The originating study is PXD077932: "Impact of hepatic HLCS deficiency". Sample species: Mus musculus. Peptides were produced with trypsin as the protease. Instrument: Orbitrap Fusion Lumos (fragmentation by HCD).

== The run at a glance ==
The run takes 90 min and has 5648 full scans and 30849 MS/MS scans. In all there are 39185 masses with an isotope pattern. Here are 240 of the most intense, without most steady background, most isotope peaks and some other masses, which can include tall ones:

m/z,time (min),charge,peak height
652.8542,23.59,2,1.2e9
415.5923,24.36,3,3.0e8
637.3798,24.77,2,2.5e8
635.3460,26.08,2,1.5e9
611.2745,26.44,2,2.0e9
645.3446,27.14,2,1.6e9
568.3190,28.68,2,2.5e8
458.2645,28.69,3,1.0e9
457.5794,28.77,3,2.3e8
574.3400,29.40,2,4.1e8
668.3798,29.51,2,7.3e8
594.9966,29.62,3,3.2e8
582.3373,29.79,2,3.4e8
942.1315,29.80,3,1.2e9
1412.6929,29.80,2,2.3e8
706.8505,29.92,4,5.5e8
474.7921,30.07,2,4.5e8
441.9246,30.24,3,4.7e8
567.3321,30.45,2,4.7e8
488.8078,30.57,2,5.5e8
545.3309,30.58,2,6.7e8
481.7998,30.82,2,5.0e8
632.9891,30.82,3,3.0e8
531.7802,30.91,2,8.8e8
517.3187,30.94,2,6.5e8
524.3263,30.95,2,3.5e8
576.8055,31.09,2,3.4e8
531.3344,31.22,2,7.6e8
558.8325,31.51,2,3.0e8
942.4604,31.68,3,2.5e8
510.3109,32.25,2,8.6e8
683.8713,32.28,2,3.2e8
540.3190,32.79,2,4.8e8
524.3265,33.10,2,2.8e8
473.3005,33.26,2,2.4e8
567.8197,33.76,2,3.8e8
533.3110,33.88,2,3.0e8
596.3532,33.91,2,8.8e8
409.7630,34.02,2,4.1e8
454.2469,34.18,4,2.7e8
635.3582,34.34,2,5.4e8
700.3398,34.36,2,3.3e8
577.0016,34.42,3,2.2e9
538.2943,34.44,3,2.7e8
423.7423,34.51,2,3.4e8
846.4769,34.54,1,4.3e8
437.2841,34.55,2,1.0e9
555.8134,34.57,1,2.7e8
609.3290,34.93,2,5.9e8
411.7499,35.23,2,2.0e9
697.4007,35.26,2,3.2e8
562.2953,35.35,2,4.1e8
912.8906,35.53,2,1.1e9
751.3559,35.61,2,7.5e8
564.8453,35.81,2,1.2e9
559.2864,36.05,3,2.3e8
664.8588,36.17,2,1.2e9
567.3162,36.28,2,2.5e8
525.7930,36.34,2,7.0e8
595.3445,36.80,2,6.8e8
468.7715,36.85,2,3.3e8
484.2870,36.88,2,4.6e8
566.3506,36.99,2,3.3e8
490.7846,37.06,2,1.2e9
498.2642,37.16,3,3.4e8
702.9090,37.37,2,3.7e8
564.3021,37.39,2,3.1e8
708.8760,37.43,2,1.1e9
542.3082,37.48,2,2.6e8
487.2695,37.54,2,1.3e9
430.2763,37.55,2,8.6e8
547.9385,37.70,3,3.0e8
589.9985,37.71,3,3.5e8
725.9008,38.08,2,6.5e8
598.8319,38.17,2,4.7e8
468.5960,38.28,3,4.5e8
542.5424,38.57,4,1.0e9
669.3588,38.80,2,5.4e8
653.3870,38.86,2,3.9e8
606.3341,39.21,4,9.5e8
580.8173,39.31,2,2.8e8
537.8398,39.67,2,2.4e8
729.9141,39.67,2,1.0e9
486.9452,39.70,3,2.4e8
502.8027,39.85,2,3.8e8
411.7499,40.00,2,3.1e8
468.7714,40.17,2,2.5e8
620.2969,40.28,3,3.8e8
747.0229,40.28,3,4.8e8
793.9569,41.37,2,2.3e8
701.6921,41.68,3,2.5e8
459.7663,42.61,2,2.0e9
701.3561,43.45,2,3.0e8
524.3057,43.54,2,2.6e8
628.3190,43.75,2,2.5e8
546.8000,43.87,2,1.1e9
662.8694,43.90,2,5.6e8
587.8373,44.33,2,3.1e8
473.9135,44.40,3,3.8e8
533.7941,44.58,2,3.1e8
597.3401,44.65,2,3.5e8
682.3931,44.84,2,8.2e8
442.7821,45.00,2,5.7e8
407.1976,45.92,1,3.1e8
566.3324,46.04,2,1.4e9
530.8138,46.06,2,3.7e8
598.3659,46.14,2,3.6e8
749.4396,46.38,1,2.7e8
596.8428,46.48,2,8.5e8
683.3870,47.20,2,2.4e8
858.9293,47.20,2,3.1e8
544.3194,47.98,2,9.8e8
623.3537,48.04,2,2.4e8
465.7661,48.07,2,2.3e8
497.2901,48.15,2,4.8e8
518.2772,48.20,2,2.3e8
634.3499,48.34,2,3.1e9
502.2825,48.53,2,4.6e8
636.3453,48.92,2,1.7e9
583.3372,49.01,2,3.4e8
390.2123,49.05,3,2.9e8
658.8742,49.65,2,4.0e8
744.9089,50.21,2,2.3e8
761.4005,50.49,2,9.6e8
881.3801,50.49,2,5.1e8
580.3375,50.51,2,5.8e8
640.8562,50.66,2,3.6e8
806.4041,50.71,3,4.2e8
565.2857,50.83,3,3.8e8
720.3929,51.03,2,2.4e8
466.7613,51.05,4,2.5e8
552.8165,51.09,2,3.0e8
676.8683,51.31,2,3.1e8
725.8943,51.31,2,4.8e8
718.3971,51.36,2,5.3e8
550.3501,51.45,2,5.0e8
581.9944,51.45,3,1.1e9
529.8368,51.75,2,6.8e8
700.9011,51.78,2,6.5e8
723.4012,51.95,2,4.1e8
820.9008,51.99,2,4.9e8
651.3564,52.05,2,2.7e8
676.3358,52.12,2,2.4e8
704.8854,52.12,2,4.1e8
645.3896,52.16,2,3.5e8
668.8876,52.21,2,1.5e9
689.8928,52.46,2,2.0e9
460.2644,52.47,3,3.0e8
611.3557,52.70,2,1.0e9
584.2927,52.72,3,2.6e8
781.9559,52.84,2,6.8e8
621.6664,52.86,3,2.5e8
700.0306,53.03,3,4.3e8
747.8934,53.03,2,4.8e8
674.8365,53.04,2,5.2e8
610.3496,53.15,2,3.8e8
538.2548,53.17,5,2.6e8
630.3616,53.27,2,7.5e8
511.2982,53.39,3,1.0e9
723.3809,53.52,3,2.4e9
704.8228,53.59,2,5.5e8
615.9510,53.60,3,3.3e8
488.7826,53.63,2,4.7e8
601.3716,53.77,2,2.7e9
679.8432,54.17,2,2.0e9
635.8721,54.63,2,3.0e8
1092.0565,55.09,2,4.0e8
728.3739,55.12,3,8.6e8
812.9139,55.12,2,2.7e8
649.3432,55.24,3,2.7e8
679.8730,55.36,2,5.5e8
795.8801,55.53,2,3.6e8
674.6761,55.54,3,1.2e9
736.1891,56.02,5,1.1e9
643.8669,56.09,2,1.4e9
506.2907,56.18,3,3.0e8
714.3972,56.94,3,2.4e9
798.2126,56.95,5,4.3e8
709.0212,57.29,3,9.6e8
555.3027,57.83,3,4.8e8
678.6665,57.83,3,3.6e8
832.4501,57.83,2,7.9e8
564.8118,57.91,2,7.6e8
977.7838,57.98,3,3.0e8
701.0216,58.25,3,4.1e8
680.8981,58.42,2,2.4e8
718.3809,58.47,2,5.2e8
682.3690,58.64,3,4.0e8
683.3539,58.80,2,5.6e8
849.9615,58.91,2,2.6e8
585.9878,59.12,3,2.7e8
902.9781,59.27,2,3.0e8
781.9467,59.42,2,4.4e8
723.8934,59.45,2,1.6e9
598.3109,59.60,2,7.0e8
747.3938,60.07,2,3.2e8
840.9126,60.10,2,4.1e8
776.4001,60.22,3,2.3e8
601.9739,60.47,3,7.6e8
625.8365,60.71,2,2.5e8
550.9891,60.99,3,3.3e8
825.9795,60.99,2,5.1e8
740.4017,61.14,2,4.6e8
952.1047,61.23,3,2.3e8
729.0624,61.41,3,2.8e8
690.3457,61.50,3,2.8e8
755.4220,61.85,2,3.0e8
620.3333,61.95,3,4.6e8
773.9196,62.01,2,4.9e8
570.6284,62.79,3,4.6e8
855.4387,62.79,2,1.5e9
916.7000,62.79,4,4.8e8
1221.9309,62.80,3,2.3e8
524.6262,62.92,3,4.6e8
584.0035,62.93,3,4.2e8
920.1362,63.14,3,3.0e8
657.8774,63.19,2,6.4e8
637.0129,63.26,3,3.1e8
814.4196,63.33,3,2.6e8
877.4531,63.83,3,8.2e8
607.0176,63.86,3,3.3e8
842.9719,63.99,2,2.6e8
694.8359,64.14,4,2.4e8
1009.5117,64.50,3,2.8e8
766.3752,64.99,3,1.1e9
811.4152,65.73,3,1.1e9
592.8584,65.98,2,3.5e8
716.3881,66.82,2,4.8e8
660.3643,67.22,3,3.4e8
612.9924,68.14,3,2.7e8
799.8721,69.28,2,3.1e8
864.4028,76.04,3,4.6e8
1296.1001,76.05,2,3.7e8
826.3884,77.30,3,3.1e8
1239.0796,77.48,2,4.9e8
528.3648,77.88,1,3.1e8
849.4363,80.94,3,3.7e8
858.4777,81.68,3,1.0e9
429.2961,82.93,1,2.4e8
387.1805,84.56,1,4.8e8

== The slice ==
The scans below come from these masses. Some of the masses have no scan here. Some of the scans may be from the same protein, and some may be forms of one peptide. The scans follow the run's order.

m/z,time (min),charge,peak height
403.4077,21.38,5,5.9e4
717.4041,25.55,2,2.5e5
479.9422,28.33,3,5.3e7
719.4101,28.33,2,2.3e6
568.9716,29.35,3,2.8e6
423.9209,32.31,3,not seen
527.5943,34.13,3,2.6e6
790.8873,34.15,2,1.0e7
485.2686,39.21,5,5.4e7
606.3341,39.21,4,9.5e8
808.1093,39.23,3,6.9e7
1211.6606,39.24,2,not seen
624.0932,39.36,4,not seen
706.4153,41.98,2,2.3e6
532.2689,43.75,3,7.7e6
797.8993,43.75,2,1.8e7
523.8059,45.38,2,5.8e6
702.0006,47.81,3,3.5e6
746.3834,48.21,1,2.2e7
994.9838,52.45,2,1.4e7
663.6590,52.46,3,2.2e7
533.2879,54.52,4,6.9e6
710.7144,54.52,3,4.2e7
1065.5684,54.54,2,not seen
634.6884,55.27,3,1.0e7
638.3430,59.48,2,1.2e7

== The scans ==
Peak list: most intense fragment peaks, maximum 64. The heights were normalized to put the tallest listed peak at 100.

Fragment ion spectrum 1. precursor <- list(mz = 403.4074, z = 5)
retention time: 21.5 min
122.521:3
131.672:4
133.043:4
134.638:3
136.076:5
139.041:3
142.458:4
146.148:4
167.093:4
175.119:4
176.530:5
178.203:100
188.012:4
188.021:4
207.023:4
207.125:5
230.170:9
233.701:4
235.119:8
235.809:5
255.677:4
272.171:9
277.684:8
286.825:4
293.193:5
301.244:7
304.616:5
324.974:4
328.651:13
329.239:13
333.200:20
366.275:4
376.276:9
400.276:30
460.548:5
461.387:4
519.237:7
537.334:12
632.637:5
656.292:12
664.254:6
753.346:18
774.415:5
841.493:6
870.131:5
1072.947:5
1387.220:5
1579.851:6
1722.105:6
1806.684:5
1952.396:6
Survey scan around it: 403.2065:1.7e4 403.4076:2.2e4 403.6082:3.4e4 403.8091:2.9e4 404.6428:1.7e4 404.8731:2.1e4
Marked peaks:
ion	m/z
y1	175.119
y2	272.171
y4	519.237
y5	656.292
y5 2+	328.651
y6	753.346
b1	329.239
b2	400.276
b3	537.334
b4 2+	333.200
b6-H2O	841.493
a1	301.244
immonium C(cam)	133.043
immonium Y	136.076
whole tag	230.170
Call: [+229.1629]-VAHQPPYTHPHC[+57.0215]SPR (confidence 0.99)
Source protein: Erbin (Erbin, Q80TH2)

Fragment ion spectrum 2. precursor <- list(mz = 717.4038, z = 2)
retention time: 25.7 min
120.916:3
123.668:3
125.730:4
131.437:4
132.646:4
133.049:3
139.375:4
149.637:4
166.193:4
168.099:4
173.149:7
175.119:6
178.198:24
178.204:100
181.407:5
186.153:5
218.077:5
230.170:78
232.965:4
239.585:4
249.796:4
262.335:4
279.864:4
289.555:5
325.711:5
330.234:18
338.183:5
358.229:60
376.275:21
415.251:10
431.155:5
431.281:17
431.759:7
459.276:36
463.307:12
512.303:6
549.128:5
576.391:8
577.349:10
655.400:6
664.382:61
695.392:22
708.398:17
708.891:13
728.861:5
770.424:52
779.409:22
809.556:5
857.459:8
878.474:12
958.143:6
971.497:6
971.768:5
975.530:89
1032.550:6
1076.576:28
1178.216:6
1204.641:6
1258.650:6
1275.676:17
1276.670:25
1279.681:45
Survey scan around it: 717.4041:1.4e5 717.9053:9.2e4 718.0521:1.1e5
Marked peaks:
ion	m/z
y1	376.275
y2	463.307
y3	577.349
y4	664.382
y5	779.409
y6	878.474
y7	975.530
y8	1076.576
b1	358.229
b2	459.276
b4	655.400
b5	770.424
b6	857.459
b7	971.497
a1	330.234
a2	431.281
precursor-H2O 2+	708.398
precursor-NH3 2+	708.891
whole tag	230.170
Call: [+229.1629]-QTPVDSNSK[+229.1629] (confidence 0.99)
Source protein: Erbin (Erbin, Q80TH2)

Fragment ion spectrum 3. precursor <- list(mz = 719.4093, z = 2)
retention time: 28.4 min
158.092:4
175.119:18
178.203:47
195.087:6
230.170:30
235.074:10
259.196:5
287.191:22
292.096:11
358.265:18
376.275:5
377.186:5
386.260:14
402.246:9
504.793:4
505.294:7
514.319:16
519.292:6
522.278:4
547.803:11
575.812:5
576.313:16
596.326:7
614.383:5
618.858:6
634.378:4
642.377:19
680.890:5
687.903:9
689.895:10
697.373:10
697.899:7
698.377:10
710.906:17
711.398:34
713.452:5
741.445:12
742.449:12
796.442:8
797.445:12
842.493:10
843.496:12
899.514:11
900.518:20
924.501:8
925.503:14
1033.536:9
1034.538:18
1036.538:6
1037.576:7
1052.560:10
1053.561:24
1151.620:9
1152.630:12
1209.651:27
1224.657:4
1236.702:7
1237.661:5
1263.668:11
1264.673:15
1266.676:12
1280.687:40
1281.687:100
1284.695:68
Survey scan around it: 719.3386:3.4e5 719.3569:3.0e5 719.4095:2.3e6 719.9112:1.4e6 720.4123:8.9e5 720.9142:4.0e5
Marked peaks:
ion	m/z
y1	175.119
y4	402.246
y6	596.326
y7	697.373
y8	796.442
y9	924.501
y10	1052.560
y11	1151.620
y11 2+	576.313
b1	287.191
b2	386.260
b3	514.319
b4	642.377
b5	741.445
b6	842.493
b7	899.514
b10 2+	575.812
y1-NH3	158.092
y5-NH3	522.278
a1	259.196
a2	358.265
a4	614.383
a5	713.452
whole tag	230.170
y11 M+1	1152.630
Call: [+229.1629]-GVQQVTGHGGLR (confidence 0.99)
Source protein: NADH dehydrogenase [ubiquinone] 1 alpha subcomplex subunit 12 (Ndufa12, Q7TMF3)

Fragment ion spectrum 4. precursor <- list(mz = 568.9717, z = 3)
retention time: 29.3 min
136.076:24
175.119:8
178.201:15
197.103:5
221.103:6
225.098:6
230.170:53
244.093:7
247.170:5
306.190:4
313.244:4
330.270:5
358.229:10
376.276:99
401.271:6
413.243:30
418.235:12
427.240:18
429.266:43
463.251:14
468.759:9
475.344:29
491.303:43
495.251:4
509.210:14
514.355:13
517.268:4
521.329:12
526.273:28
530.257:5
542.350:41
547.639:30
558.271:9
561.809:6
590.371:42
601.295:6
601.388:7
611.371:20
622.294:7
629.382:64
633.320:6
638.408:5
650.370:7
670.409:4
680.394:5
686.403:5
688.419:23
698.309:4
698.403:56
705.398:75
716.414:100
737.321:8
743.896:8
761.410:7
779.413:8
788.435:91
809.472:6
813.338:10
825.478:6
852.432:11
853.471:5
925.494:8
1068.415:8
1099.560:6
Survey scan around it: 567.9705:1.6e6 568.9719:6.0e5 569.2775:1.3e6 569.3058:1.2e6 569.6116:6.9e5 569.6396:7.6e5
Marked peaks:
ion	m/z
y1	376.276
y2	491.303
y3	590.371
y4	705.398
y5	852.432
y6 2+	495.251
b2	358.229
b3	429.266
b4	542.350
b5	629.382
b6	716.414
b7	853.471
b7 2+	427.240
b9 2+	558.271
y5-CH4SO	788.435
y6-CH4SO	925.494
y6-CH4SO 2+	463.251
y7-NH3 2+	530.257
y8-CH4SO	1099.560
b5-H2O	611.371
b6-H2O	698.403
b7-H2O 2+	418.235
a3	401.271
a4	514.355
a5	601.388
a6	688.419
a7	825.478
precursor-CH4SO 3+	547.639
internal SH-CO	197.103
internal SH	225.098
whole tag	230.170
Call: [+229.1629]-GAAISSHM[+15.9949]DVDK[+229.1629] (confidence 0.99)
Source protein: Aldehyde dehydrogenase 1A1 (Aldh1a1, P24549)

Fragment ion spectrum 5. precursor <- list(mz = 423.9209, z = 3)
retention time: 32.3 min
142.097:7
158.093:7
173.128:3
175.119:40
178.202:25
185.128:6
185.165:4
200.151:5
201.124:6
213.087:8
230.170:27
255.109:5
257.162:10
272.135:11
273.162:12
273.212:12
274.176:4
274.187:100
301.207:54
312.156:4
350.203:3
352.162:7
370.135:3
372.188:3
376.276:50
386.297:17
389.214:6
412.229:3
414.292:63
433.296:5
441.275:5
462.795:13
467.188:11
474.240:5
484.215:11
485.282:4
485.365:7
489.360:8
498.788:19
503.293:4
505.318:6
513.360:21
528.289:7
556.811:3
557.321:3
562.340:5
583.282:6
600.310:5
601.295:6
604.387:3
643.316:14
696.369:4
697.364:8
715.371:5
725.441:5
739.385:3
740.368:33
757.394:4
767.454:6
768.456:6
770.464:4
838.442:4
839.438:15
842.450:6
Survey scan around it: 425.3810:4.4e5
Marked peaks:
ion	m/z
y1	175.119
y2	274.187
y3	389.214
y4 2+	273.162
y6	757.394
y8 2+	485.282
b1	301.207
b2	414.292
b3	513.360
b5	725.441
b6 2+	441.275
b7 2+	498.788
y1-NH3	158.093
y2-NH3	257.162
y3-NH3	372.188
y4-NH3	528.289
y5-NH3	643.316
y6-H2O	739.385
y6-NH3	740.368
y7-NH3	839.438
a1	273.212
a2	386.297
a3	485.365
internal PD	213.087
internal DR	272.135
internal VPD	312.156
internal PDRD	484.215
internal PDRDV	583.282
whole tag	230.170
Call: [+229.1629]-ALVPDRDVR (confidence 0.99)
Source protein: Huntingtin (Htt, P42859)

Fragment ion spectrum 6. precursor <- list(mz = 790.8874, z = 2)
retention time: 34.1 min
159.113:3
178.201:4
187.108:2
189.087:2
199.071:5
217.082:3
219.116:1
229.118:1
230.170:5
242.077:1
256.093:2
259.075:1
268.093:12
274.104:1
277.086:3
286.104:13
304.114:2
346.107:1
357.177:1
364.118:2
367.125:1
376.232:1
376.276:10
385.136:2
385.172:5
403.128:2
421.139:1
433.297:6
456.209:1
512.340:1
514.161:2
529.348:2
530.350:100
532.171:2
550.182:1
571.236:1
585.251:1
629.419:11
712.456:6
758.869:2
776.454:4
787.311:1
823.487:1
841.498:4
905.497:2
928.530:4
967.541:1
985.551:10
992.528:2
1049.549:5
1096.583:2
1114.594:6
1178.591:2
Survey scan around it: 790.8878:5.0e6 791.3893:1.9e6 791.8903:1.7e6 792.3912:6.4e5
Marked peaks:
ion	m/z
y1	376.276
y2	433.297
y3	530.350
y4	629.419
y5	776.454
y6	905.497
y7	992.528
y8	1049.549
y9	1178.591
b2	217.082
b3	304.114
y3-H2O	512.340
y5-CH4SO	712.456
y6-CH4SO	841.498
y7-CH4SO	928.530
y8-CH4SO	985.551
y9-CH4SO	1114.594
b2-H2O	199.071
b3-H2O	286.104
b4-H2O	385.172
b6-H2O	571.236
b8-H2O	787.311
a2	189.087
internal SV-CO	159.113
internal SV	187.108
internal VE	229.118
internal EGS-H2O	256.093
internal EM[+15.9949]-H2O	259.075
internal EGS	274.104
internal EM[+15.9949]	277.086
internal SEM[+15.9949]-H2O	346.107
internal SEM[+15.9949]	364.118
internal GSEM[+15.9949]	421.139
whole tag	230.170
Call: DTSVEGSEM[+15.9949]VPGK[+229.1629] (confidence 0.99)
Source protein: Regulator of chromosome condensation (Rcc1, Q8VE37)

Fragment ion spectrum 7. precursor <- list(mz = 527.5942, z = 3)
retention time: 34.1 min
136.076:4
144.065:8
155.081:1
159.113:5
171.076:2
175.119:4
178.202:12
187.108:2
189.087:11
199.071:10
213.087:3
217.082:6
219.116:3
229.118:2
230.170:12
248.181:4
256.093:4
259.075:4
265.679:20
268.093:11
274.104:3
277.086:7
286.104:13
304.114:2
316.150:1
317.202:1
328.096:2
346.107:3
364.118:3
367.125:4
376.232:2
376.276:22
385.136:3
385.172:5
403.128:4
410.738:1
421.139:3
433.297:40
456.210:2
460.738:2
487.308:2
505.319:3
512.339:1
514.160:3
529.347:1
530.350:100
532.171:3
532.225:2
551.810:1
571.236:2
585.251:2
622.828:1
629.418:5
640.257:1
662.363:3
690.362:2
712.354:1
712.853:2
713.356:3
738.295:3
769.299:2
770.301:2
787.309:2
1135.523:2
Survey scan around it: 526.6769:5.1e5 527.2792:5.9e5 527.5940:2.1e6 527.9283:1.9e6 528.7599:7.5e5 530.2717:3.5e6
Same neutral mass as scan 6, at another charge and at about the same time. Shared peaks include that scan's b2, b3, y1, y2, y3 and y4.
Marked peaks:
ion	m/z
y1	376.276
y2	433.297
y3	530.350
y3 2+	265.679
y4	629.418
b2	217.082
b3	304.114
b5	532.225
y3-H2O	512.339
b2-H2O	199.071
b3-H2O	286.104
b4-H2O	385.172
b6-H2O	571.236
b8-H2O	787.309
a2	189.087
internal PG	155.081
internal SV-CO	159.113
internal SV	187.108
internal VE	229.118
internal EGS-H2O	256.093
internal EM[+15.9949]-H2O	259.075
internal EGS	274.104
internal EM[+15.9949]	277.086
internal SVE	316.150
internal SEM[+15.9949]-H2O	346.107
internal SEM[+15.9949]	364.118
internal GSEM[+15.9949]	421.139
whole tag	230.170
Call: DTSVEGSEM[+15.9949]VPGK[+229.1629] (confidence 0.99)
Source protein: Regulator of chromosome condensation (Rcc1, Q8VE37)

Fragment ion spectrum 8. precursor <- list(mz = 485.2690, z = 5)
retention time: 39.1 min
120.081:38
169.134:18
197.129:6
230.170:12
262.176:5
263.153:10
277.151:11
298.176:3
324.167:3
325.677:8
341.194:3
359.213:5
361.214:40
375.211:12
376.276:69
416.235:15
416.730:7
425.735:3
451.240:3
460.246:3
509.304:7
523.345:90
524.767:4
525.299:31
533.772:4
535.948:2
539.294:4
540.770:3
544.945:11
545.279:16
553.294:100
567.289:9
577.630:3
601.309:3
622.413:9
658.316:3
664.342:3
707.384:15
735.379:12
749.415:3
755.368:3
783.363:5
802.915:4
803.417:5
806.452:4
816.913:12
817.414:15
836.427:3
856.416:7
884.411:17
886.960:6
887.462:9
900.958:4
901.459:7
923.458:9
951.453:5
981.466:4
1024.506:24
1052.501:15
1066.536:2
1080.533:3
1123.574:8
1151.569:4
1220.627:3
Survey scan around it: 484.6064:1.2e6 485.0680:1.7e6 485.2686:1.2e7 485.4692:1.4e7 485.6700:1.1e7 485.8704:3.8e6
Marked peaks:
ion	m/z
y1	376.276
y2	523.345
y2 2+	262.176
y3	622.413
b1	359.213
b2	416.235
b3	553.294
b3 2+	277.151
b4 2+	325.677
b5	749.415
b5 2+	375.211
b6 2+	425.735
b8	1066.536
b8 2+	533.772
b13 2+	816.913
b13 3+	544.945
b15 2+	900.958
b6-H2O 2+	416.730
b7-H2O 2+	460.246
b8-H2O 2+	524.767
a3	525.299
internal PV-CO	169.134
internal PV	197.129
internal PVT	298.176
internal PSR	341.194
internal PSRPE	567.289
internal PSRPEP	664.342
immonium F	120.081
whole tag	230.170
b13 3+ M+1	545.279
b13 2+ M+1	817.414
b15 2+ M+1	901.459
Call: [+229.1629]-EGHPVTSEPSRPEPAVFK[+229.1629] (confidence 0.99)
Source protein: Thiosulfate sulfurtransferase (Tst, P52196)

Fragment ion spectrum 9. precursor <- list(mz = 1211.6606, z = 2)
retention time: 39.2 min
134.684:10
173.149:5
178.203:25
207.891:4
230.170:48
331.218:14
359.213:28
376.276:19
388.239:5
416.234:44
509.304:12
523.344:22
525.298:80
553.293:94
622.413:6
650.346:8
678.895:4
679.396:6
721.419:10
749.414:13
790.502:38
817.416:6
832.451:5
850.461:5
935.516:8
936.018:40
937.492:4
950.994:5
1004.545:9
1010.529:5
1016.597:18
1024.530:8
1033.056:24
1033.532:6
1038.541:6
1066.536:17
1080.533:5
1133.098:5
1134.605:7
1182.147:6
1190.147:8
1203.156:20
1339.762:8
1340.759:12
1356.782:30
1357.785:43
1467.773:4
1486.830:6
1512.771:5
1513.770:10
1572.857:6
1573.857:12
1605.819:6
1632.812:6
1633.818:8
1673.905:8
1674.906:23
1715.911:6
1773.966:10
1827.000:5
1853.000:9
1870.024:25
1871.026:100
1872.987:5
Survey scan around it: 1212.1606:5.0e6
Same neutral mass as scan 8, at another charge and at about the same time. The peaks in common include scan 8's b1, b2, b3, b5, b8, y1, y2 and y3.
Marked peaks:
ion	m/z
y1	376.276
y2	523.344
y3	622.413
y5	790.502
y7	1016.597
y10	1356.782
y10 2+	678.895
y12	1572.857
y13	1673.905
y15	1870.024
y15 2+	935.516
b1	359.213
b2	416.234
b3	553.293
b4	650.346
b5	749.414
b6	850.461
b7	937.492
b8	1066.536
b13	1632.812
y10-NH3	1339.762
y15-NH3	1853.000
b6-H2O	832.451
a1	331.218
a2	388.239
a3	525.298
a5	721.419
a8	1038.541
precursor-NH3 2+	1203.156
whole tag	230.170
y10 2+ M+1	679.396
y10-NH3 M+1	1340.759
y10 M+1	1357.785
b13 M+1	1633.818
Call: [+229.1629]-EGHPVTSEPSRPEPAVFK[+229.1629] (confidence 0.99)
Source protein: Thiosulfate sulfurtransferase (Tst, P52196)

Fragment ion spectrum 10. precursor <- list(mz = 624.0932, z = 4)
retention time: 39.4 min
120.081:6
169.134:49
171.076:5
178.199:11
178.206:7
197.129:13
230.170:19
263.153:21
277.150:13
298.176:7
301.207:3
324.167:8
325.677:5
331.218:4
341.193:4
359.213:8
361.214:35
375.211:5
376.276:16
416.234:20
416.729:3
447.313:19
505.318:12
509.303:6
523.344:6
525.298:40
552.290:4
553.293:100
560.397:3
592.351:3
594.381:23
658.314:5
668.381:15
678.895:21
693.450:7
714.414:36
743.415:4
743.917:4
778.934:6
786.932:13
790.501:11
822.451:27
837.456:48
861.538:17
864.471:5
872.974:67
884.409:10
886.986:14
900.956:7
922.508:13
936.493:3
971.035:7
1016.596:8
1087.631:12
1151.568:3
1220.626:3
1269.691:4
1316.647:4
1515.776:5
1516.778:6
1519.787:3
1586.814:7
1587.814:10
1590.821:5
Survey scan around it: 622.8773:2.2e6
Compared with scan 8, this peptide measures about 71.04 Da heavier. Shared peaks include scan 8's b1, b2, b3, b3 2+, b4 2+, b5 2+ and b15 2+. Shifted by that mass: scan 8's y1 to 447.313 (y2 here), y2 to 594.381 (y3 here), y3 to 693.450 (y4 here).
Marked peaks:
ion	m/z
y2	447.313
y3	594.381
y4	693.450
y6	861.538
y8	1087.631
y11 2+	714.414
y12 2+	778.934
y13 2+	822.451
y14 2+	872.974
y15 2+	922.508
y16 2+	971.035
b1	359.213
b2	416.234
b3	553.293
b3 2+	277.150
b4 2+	325.677
b5 2+	375.211
b15 2+	900.956
b6-H2O 2+	416.729
a1	331.218
a3	525.298
internal PV-CO	169.134
internal PV	197.129
internal PVT	298.176
internal PSR	341.193
immonium F	120.081
whole tag	230.170
Call: [+229.1629]-EGHPVTSEPSRPEPAVFK[+229.1629]A (confidence 0.99)
Source protein: Thiosulfate sulfurtransferase (Tst, P52196)

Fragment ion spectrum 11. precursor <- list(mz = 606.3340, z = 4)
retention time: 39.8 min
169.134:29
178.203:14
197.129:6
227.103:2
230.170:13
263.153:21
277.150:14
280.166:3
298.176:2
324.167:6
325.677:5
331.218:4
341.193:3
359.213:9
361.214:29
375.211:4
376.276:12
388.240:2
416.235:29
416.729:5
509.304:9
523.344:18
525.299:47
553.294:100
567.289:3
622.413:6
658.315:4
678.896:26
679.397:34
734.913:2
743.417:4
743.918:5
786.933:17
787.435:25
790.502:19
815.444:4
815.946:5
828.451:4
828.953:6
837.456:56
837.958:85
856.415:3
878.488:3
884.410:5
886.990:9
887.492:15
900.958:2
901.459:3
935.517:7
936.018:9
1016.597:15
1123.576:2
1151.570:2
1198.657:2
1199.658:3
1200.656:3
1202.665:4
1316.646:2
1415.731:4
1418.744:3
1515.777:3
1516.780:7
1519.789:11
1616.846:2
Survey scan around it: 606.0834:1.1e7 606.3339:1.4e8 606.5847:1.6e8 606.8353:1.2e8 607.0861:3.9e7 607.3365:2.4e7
Same neutral mass as scan 9, in a different charge state. The peaks in common include that scan's b3, y1, y2, y3, y5, y7, y10 2+ and y15 2+.
Marked peaks:
ion	m/z
y1	376.276
y2	523.344
y3	622.413
y5	790.502
y7	1016.597
y10 2+	678.896
y11 2+	743.417
y12 2+	786.933
y13 2+	837.456
y14 2+	886.990
y15 2+	935.517
b1	359.213
b2	416.235
b3	553.294
b3 2+	277.150
b4 2+	325.677
b5 2+	375.211
b15 2+	900.958
y13-H2O 2+	828.451
b6-H2O 2+	416.729
a1	331.218
a2	388.240
a3	525.299
internal PV-CO	169.134
internal PV	197.129
internal EP	227.103
internal PVT-H2O	280.166
internal PVT	298.176
internal PSR	341.193
internal PSRPE	567.289
whole tag	230.170
y10 2+ M+1	679.397
y11 2+ M+1	743.918
y12 2+ M+1	787.435
y13-H2O 2+ M+1	828.953
y13 2+ M+1	837.958
y14 2+ M+1	887.492
b15 2+ M+1	901.459
y15 2+ M+1	936.018
Call: [+229.1629]-EGHPVTSEPSRPEPAVFK[+229.1629] (confidence 0.99)
Source protein: Thiosulfate sulfurtransferase (Tst, P52196)

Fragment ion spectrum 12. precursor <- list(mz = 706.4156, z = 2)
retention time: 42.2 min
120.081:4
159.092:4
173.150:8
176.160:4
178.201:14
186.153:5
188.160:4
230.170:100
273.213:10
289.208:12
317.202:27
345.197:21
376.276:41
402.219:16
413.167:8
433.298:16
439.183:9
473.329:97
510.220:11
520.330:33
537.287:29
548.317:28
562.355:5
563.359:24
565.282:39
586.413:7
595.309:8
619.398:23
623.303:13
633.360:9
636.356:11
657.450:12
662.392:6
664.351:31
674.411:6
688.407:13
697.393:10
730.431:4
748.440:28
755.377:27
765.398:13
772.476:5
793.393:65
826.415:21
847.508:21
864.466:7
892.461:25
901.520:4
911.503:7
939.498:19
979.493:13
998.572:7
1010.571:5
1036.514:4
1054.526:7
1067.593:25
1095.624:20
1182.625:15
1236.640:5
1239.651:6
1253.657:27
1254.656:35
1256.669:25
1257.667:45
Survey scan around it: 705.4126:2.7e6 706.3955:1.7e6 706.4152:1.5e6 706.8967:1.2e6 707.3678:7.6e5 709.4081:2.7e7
Marked peaks:
ion	m/z
y1	376.276
y2	473.329
y3	586.413
y4	657.450
y5	772.476
y6	901.520
y7	998.572
y8	1095.624
y8 2+	548.317
b1	317.202
b5	755.377
b6	826.415
b7	939.498
a1	289.208
a7	911.503
internal PEDA	413.167
internal PPED	439.183
internal PPEDA	510.220
internal PPEDAI	623.303
whole tag	230.170
Call: [+229.1629]-SPPEDAIPK[+229.1629] (confidence 0.99)
Source protein: Regulator of chromosome condensation (Rcc1, Q8VE37)
Probably co-isolated: [+229.1629]-DGYVEVSGK[+229.1629], 2+, precursor 706.40. Ions: b2 402.219, y2 433.298, y3 520.330, b3 565.282, y4 619.398, b4 664.351, y5 748.440, b5 793.393, y6 847.508, b6 892.461, b7 979.493, y7 1010.571, b8 1036.514, y8 1067.593

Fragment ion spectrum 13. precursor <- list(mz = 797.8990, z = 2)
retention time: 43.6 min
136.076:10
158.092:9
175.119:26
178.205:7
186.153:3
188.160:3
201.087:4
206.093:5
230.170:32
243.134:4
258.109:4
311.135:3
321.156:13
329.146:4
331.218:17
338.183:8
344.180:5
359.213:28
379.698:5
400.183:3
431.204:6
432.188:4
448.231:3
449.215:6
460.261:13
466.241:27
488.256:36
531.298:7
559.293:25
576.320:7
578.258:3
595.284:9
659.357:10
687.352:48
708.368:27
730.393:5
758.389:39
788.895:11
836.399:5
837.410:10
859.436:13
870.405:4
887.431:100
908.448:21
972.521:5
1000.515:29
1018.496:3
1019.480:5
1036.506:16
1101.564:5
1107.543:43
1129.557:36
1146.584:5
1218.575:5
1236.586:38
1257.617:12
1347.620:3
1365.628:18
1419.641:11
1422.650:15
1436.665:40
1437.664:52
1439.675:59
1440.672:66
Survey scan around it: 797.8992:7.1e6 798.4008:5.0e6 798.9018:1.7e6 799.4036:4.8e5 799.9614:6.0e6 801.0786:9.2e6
Marked peaks:
ion	m/z
y1	175.119
y2	338.183
y3	466.241
y4	595.284
y5	708.368
y6	837.410
y7	908.448
y8	1036.506
y9	1107.543
y10	1236.586
b1	359.213
b2	488.256
b3	559.293
b4	687.352
b5	758.389
b6	887.431
b7	1000.515
b8	1129.557
b9	1257.617
y1-NH3	158.092
y2-NH3	321.156
y3-H2O	448.231
y3-NH3	449.215
y4-NH3	578.258
y8-H2O	1018.496
y8-NH3	1019.480
y10-H2O	1218.575
b6-NH3	870.405
a1	331.218
a2	460.261
a3	531.298
a4	659.357
a5	730.393
a6	859.436
a7	972.521
a8	1101.564
precursor-H2O 2+	788.895
internal EA	201.087
internal EI	243.134
internal EQ	258.109
internal EAQ-H2O	311.135
internal EAQ	329.146
internal EAQA	400.183
immonium Y	136.076
whole tag	230.170
Call: [+229.1629]-EEAQAEIEQYR (confidence 0.99)
Source protein: V-type proton ATPase subunit G 1 (Atp6v1g1, Q9CR51)

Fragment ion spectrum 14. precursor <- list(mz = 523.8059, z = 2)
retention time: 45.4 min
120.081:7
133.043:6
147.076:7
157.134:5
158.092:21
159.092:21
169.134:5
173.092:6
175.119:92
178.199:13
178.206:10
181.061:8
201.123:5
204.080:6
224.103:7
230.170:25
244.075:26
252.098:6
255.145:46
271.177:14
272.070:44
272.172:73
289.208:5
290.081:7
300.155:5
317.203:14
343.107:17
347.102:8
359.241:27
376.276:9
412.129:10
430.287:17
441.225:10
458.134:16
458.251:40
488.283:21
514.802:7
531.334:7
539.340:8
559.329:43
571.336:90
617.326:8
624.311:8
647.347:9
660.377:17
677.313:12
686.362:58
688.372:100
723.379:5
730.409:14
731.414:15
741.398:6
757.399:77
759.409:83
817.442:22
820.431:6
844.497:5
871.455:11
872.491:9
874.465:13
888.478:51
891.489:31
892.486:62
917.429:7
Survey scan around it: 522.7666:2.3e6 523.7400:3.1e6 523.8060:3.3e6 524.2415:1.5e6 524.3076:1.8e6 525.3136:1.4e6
Marked peaks:
ion	m/z
y1	175.119
y3	359.241
y4	488.283
y5	617.326
y6	730.409
b1	317.203
b2	430.287
b3	559.329
b4	688.372
b5	759.409
b6	872.491
y1-NH3	158.092
y2-NH3	271.177
b5-H2O	741.398
a1	289.208
a3	531.334
a4	660.377
a5	731.414
a6	844.497
precursor-H2O 2+	514.802
whole tag	230.170
Call: [+229.1629]-SLEEALR (confidence 0.50) or [+229.1629]-SLEEAIR (confidence 0.50)
Leucine and isoleucine cannot be told apart here.
Source protein: Prostaglandin reductase 1 (Ptgr1, Q91YR9) (or a close relative)

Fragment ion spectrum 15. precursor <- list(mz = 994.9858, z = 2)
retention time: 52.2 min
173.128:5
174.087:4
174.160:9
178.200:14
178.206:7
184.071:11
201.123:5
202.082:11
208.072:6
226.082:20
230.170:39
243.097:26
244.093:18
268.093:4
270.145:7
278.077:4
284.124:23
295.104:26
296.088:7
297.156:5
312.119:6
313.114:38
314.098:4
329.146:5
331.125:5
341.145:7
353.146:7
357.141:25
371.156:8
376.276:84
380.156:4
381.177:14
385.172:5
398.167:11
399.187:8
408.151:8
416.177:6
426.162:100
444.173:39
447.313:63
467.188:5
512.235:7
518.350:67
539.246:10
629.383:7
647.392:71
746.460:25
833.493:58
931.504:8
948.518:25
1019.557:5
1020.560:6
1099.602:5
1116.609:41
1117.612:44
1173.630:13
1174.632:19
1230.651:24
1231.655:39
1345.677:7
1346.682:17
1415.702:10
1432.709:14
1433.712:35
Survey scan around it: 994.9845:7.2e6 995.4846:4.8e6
Marked peaks:
ion	m/z
y1	376.276
y2	447.313
y3	518.350
y4	647.392
y5	746.460
y6	833.493
y7	948.518
y8	1019.557
y9	1116.609
y10	1173.630
y11	1230.651
y12	1345.677
y13	1432.709
b2	243.097
b3	357.141
b4	444.173
y4-H2O	629.383
b4-H2O	426.162
b5-H2O	539.246
a3	329.146
a4	416.177
internal SL-CO	173.128
internal NS-CO	174.087
internal NS-H2O	184.071
internal SL	201.123
internal NS	202.082
internal EN-H2O	226.082
internal EN	244.093
internal PAD	284.124
internal ENS-H2O	313.114
internal ENS	331.125
internal GPAD	341.145
internal PADS	371.156
whole tag	230.170
y8 M+1	1020.560
y9 M+1	1117.612
y10 M+1	1174.632
Call: [+42.0106]-AENSLSDGGPADSVEAAK[+229.1629] (confidence 0.99)
Source protein: Nucleosome assembly protein 1-like 4 (Nap1l4, Q78ZA7)

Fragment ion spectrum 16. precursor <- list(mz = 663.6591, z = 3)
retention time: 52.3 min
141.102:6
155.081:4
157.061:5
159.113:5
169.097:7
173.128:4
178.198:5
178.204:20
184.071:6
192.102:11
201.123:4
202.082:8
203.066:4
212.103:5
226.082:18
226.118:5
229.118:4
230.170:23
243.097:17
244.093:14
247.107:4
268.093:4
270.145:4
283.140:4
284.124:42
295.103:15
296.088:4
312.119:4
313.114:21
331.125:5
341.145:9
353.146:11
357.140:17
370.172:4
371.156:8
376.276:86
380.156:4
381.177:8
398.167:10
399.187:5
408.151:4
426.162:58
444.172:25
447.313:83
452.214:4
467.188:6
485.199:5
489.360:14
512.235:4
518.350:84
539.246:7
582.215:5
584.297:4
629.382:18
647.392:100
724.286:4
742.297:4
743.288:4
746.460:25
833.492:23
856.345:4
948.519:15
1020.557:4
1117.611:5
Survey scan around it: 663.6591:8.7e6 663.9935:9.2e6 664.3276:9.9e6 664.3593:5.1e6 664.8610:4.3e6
Same neutral mass as scan 15, in a different charge state and at about the same time. Shared peaks include that scan's b4, y1, y2, y3, y4, y5, y6 and y7.
Marked peaks:
ion	m/z
y1	376.276
y2	447.313
y3	518.350
y4	647.392
y5	746.460
y6	833.492
y7	948.519
b2	243.097
b3	357.140
b4	444.172
y4-H2O	629.382
b4-H2O	426.162
b5-H2O	539.246
internal PA-CO	141.102
internal GP	155.081
internal PA	169.097
internal SL-CO	173.128
internal NS-H2O	184.071
internal SL	201.123
internal NS	202.082
internal SD	203.066
internal GGP	212.103
internal EN-H2O	226.082
internal GPA	226.118
internal VE	229.118
internal EN	244.093
internal GGPA	283.140
internal PAD	284.124
internal ENS-H2O	313.114
internal ENS	331.125
internal GPAD	341.145
internal PADS	371.156
whole tag	230.170
Call: [+42.0106]-AENSLSDGGPADSVEAAK[+229.1629] (confidence 0.99)
Source protein: Nucleosome assembly protein 1-like 4 (Nap1l4, Q78ZA7)

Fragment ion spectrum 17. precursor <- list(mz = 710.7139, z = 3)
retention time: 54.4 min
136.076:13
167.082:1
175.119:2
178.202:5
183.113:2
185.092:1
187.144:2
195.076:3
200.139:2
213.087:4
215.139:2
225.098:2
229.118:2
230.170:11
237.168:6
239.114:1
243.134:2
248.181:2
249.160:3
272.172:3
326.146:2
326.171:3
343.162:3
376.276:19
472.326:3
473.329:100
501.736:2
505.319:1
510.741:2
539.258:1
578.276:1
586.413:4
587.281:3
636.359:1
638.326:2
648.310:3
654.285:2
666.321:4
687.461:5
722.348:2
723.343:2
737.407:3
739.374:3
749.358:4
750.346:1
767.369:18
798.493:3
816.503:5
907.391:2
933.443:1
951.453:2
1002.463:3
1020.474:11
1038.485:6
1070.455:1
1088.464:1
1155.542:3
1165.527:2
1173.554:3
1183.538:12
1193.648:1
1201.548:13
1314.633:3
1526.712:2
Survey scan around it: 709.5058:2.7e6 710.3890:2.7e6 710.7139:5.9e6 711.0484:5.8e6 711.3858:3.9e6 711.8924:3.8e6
Marked peaks:
ion	m/z
y1	376.276
y2	473.329
y2 2+	237.168
y3	586.413
y4	687.461
y5	816.503
b2	229.118
b3	343.162
b6	666.321
b7	767.369
b9	951.453
b10	1038.485
b11	1201.548
b12	1314.633
b13 2+	722.348
y5-H2O	798.493
b6-H2O	648.310
b7-H2O	749.358
b7-NH3	750.346
b9-H2O	933.443
b10-H2O	1020.474
b10-H2O 2+	510.741
b11-H2O	1183.538
b14-H2O	1526.712
a6	638.326
a7	739.374
a11	1173.554
internal PS-H2O	167.082
internal PS	185.092
internal TL-CO	187.144
internal TL	215.139
internal SH	225.098
internal HT	239.114
internal IE	243.134
internal SHT	326.146
immonium Y	136.076
whole tag	230.170
Call: LDNVSHTPSSYIETLPK[+229.1629] (confidence 0.99)
Source protein: Nucleosome assembly protein 1-like 4 (Nap1l4, Q78ZA7)

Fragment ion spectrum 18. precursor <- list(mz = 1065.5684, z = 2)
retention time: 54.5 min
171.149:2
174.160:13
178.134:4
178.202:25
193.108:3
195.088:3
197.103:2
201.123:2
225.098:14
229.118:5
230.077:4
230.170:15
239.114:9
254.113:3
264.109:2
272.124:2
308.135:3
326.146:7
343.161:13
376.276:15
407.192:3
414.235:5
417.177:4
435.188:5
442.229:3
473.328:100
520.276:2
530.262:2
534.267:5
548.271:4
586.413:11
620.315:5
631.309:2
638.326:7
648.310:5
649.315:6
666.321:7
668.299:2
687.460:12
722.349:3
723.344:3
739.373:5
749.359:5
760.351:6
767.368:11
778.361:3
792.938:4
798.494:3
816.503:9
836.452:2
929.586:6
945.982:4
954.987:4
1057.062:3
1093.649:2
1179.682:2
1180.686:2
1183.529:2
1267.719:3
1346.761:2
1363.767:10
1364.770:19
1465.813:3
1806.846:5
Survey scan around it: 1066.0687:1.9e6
Same neutral mass as scan 17, at another charge and at about the same time. The peaks in common include that scan's b3, b6, b7, y1, y2, y3, y4 and y5.
Marked peaks:
ion	m/z
y1	376.276
y2	473.328
y3	586.413
y4	687.460
y5	816.503
y6	929.586
y8	1179.682
y10	1363.767
b2	229.118
b3	343.161
b4	442.229
b6	666.321
b7	767.368
y5-H2O	798.494
b6-H2O	648.310
b7-H2O	749.359
b11-H2O	1183.529
a2	201.123
a4	414.235
a6	638.326
a7	739.373
precursor-NH3 2+	1057.062
internal SH-CO	197.103
internal SH	225.098
internal DN	230.077
internal HT	239.114
internal PSS-H2O	254.113
internal PSS	272.124
internal SHT-H2O	308.135
internal SHT	326.146
internal PSSY	435.188
internal PSSYI	548.271
whole tag	230.170
y8 M+1	1180.686
Call: LDNVSHTPSSYIETLPK[+229.1629] (confidence 0.99)
Source protein: Nucleosome assembly protein 1-like 4 (Nap1l4, Q78ZA7)

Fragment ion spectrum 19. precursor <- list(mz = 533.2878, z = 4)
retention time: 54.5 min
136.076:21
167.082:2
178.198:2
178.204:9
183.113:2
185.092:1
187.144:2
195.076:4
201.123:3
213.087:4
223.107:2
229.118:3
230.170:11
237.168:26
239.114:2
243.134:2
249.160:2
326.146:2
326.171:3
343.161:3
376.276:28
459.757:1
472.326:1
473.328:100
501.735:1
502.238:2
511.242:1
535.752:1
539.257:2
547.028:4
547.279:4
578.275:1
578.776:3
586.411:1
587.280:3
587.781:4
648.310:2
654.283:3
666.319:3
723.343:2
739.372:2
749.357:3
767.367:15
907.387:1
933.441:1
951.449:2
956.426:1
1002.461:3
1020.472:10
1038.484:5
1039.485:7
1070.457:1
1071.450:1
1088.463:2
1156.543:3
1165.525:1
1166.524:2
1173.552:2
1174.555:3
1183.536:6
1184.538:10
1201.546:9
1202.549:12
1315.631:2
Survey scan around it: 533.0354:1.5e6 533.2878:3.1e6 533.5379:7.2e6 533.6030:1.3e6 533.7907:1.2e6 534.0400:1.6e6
Same neutral mass as scan 18, at another charge and at about the same time. Recurring here: that scan's b2, b3, b6, b7, y1, y2 and y3.
Marked peaks:
ion	m/z
y1	376.276
y2	473.328
y2 2+	237.168
y3	586.411
b2	229.118
b3	343.161
b6	666.319
b7	767.367
b9	951.449
b10	1038.484
b11	1201.546
b6-H2O	648.310
b7-H2O	749.357
b9-H2O	933.441
b10-H2O	1020.472
b11-H2O	1183.536
a2	201.123
a7	739.372
a11	1173.552
internal PS-H2O	167.082
internal PS	185.092
internal HT	239.114
internal IE	243.134
internal SHT	326.146
immonium Y	136.076
whole tag	230.170
a11 M+1	1174.555
b11 M+1	1202.549
Call: LDNVSHTPSSYIETLPK[+229.1629] (confidence 0.99)
Source protein: Nucleosome assembly protein 1-like 4 (Nap1l4, Q78ZA7)

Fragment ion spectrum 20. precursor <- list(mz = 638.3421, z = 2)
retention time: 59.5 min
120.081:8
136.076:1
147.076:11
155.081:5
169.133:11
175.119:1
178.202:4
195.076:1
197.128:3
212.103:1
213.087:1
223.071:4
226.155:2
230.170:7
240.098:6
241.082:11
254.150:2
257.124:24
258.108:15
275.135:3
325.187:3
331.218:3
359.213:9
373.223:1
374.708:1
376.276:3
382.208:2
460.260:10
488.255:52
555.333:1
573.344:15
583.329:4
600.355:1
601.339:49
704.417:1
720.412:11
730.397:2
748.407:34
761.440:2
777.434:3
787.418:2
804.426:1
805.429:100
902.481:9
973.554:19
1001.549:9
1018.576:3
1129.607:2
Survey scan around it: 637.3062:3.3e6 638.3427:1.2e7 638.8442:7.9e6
Marked peaks:
ion	m/z
y1	147.076
y2	275.135
b1	359.213
b2	488.255
b3	601.339
b4	748.407
b5	805.429
b6	902.481
b7	1001.549
b8	1129.607
y2-H2O	257.124
y2-NH3	258.108
b3-H2O	583.329
b4-H2O	730.397
b5-H2O	787.418
a1	331.218
a2	460.260
a3	573.344
a4	720.412
a5	777.434
a7	973.554
internal GP	155.081
internal PV-CO	169.133
internal PV	197.128
internal GPV	254.150
internal PVQ	325.187
internal GPVQ	382.208
immonium F	120.081
whole tag	230.170
Call: [+229.1629]-EEIFGPVQQ (confidence 0.99)
Source protein: Aldehyde dehydrogenase 1A1 (Aldh1a1, P24549) (or a close relative)

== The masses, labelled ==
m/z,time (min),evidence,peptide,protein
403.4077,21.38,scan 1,[+229.1629]-VAHQPPYTHPHC[+57.0215]SPR,Erbin
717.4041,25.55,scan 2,[+229.1629]-QTPVDSNSK[+229.1629],Erbin
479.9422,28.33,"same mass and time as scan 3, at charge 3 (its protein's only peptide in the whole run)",[+229.1629]-GVQQVTGHGGLR,Ndufa12 (rests on one peptide)
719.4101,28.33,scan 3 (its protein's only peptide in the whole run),[+229.1629]-GVQQVTGHGGLR,Ndufa12 (rests on one peptide)
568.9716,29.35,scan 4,[+229.1629]-GAAISSHM[+15.9949]DVDK[+229.1629],Aldh1a1
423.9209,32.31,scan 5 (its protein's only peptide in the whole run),[+229.1629]-ALVPDRDVR,Htt (rests on one peptide)
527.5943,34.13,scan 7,DTSVEGSEM[+15.9949]VPGK[+229.1629],Rcc1
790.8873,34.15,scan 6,DTSVEGSEM[+15.9949]VPGK[+229.1629],Rcc1
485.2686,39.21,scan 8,[+229.1629]-EGHPVTSEPSRPEPAVFK[+229.1629],Tst
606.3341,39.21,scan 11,[+229.1629]-EGHPVTSEPSRPEPAVFK[+229.1629],Tst
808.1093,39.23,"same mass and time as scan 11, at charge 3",[+229.1629]-EGHPVTSEPSRPEPAVFK[+229.1629],Tst
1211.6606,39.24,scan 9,[+229.1629]-EGHPVTSEPSRPEPAVFK[+229.1629],Tst
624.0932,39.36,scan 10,[+229.1629]-EGHPVTSEPSRPEPAVFK[+229.1629]A,Tst
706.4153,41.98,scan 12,[+229.1629]-SPPEDAIPK[+229.1629],Rcc1
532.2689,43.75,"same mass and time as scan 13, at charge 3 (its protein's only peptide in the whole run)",[+229.1629]-EEAQAEIEQYR,Atp6v1g1 (rests on one peptide)
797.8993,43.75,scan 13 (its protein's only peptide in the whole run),[+229.1629]-EEAQAEIEQYR,Atp6v1g1 (rests on one peptide)
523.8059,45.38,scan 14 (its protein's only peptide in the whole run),[+229.1629]-SLEEALR (I or L uncertain),Ptgr1 (or a close relative) (rests on one peptide)
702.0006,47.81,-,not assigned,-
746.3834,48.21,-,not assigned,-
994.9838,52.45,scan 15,[+42.0106]-AENSLSDGGPADSVEAAK[+229.1629],Nap1l4
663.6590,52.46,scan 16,[+42.0106]-AENSLSDGGPADSVEAAK[+229.1629],Nap1l4
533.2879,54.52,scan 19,LDNVSHTPSSYIETLPK[+229.1629],Nap1l4
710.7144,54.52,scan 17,LDNVSHTPSSYIETLPK[+229.1629],Nap1l4
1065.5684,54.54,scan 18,LDNVSHTPSSYIETLPK[+229.1629],Nap1l4
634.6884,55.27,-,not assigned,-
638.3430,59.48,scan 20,[+229.1629]-EEIFGPVQQ,Aldh1a1 (or a close relative)

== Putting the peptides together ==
- Scans 1 and 2: 2 peptides of Erbin (Erbin, Q80TH2). These scans cover residues 683-691 and 1288-1302 of its 1402 residues.
- Scans 4 and 20: 2 peptides of Aldehyde dehydrogenase 1A1 (Aldh1a1, P24549). These scans cover residues 230-241 and 399-407 of its 501 residues. 1 of the peptides could also come from a close relative.
- Scans 6, 7 and 12: 2 peptides of Regulator of chromosome condensation (Rcc1, Q8VE37). These scans cover residues 11-19 and 102-114 of its 421 residues.
- Scans 8, 9, 10 and 11: 2 peptides of Thiosulfate sulfurtransferase (Tst, P52196). These scans cover residues 137-155 of its 297 residues.
- Scans 15, 16, 17, 18 and 19: 2 peptides of Nucleosome assembly protein 1-like 4 (Nap1l4, Q78ZA7). These scans cover residues 2-19 and 45-61 of its 375 residues.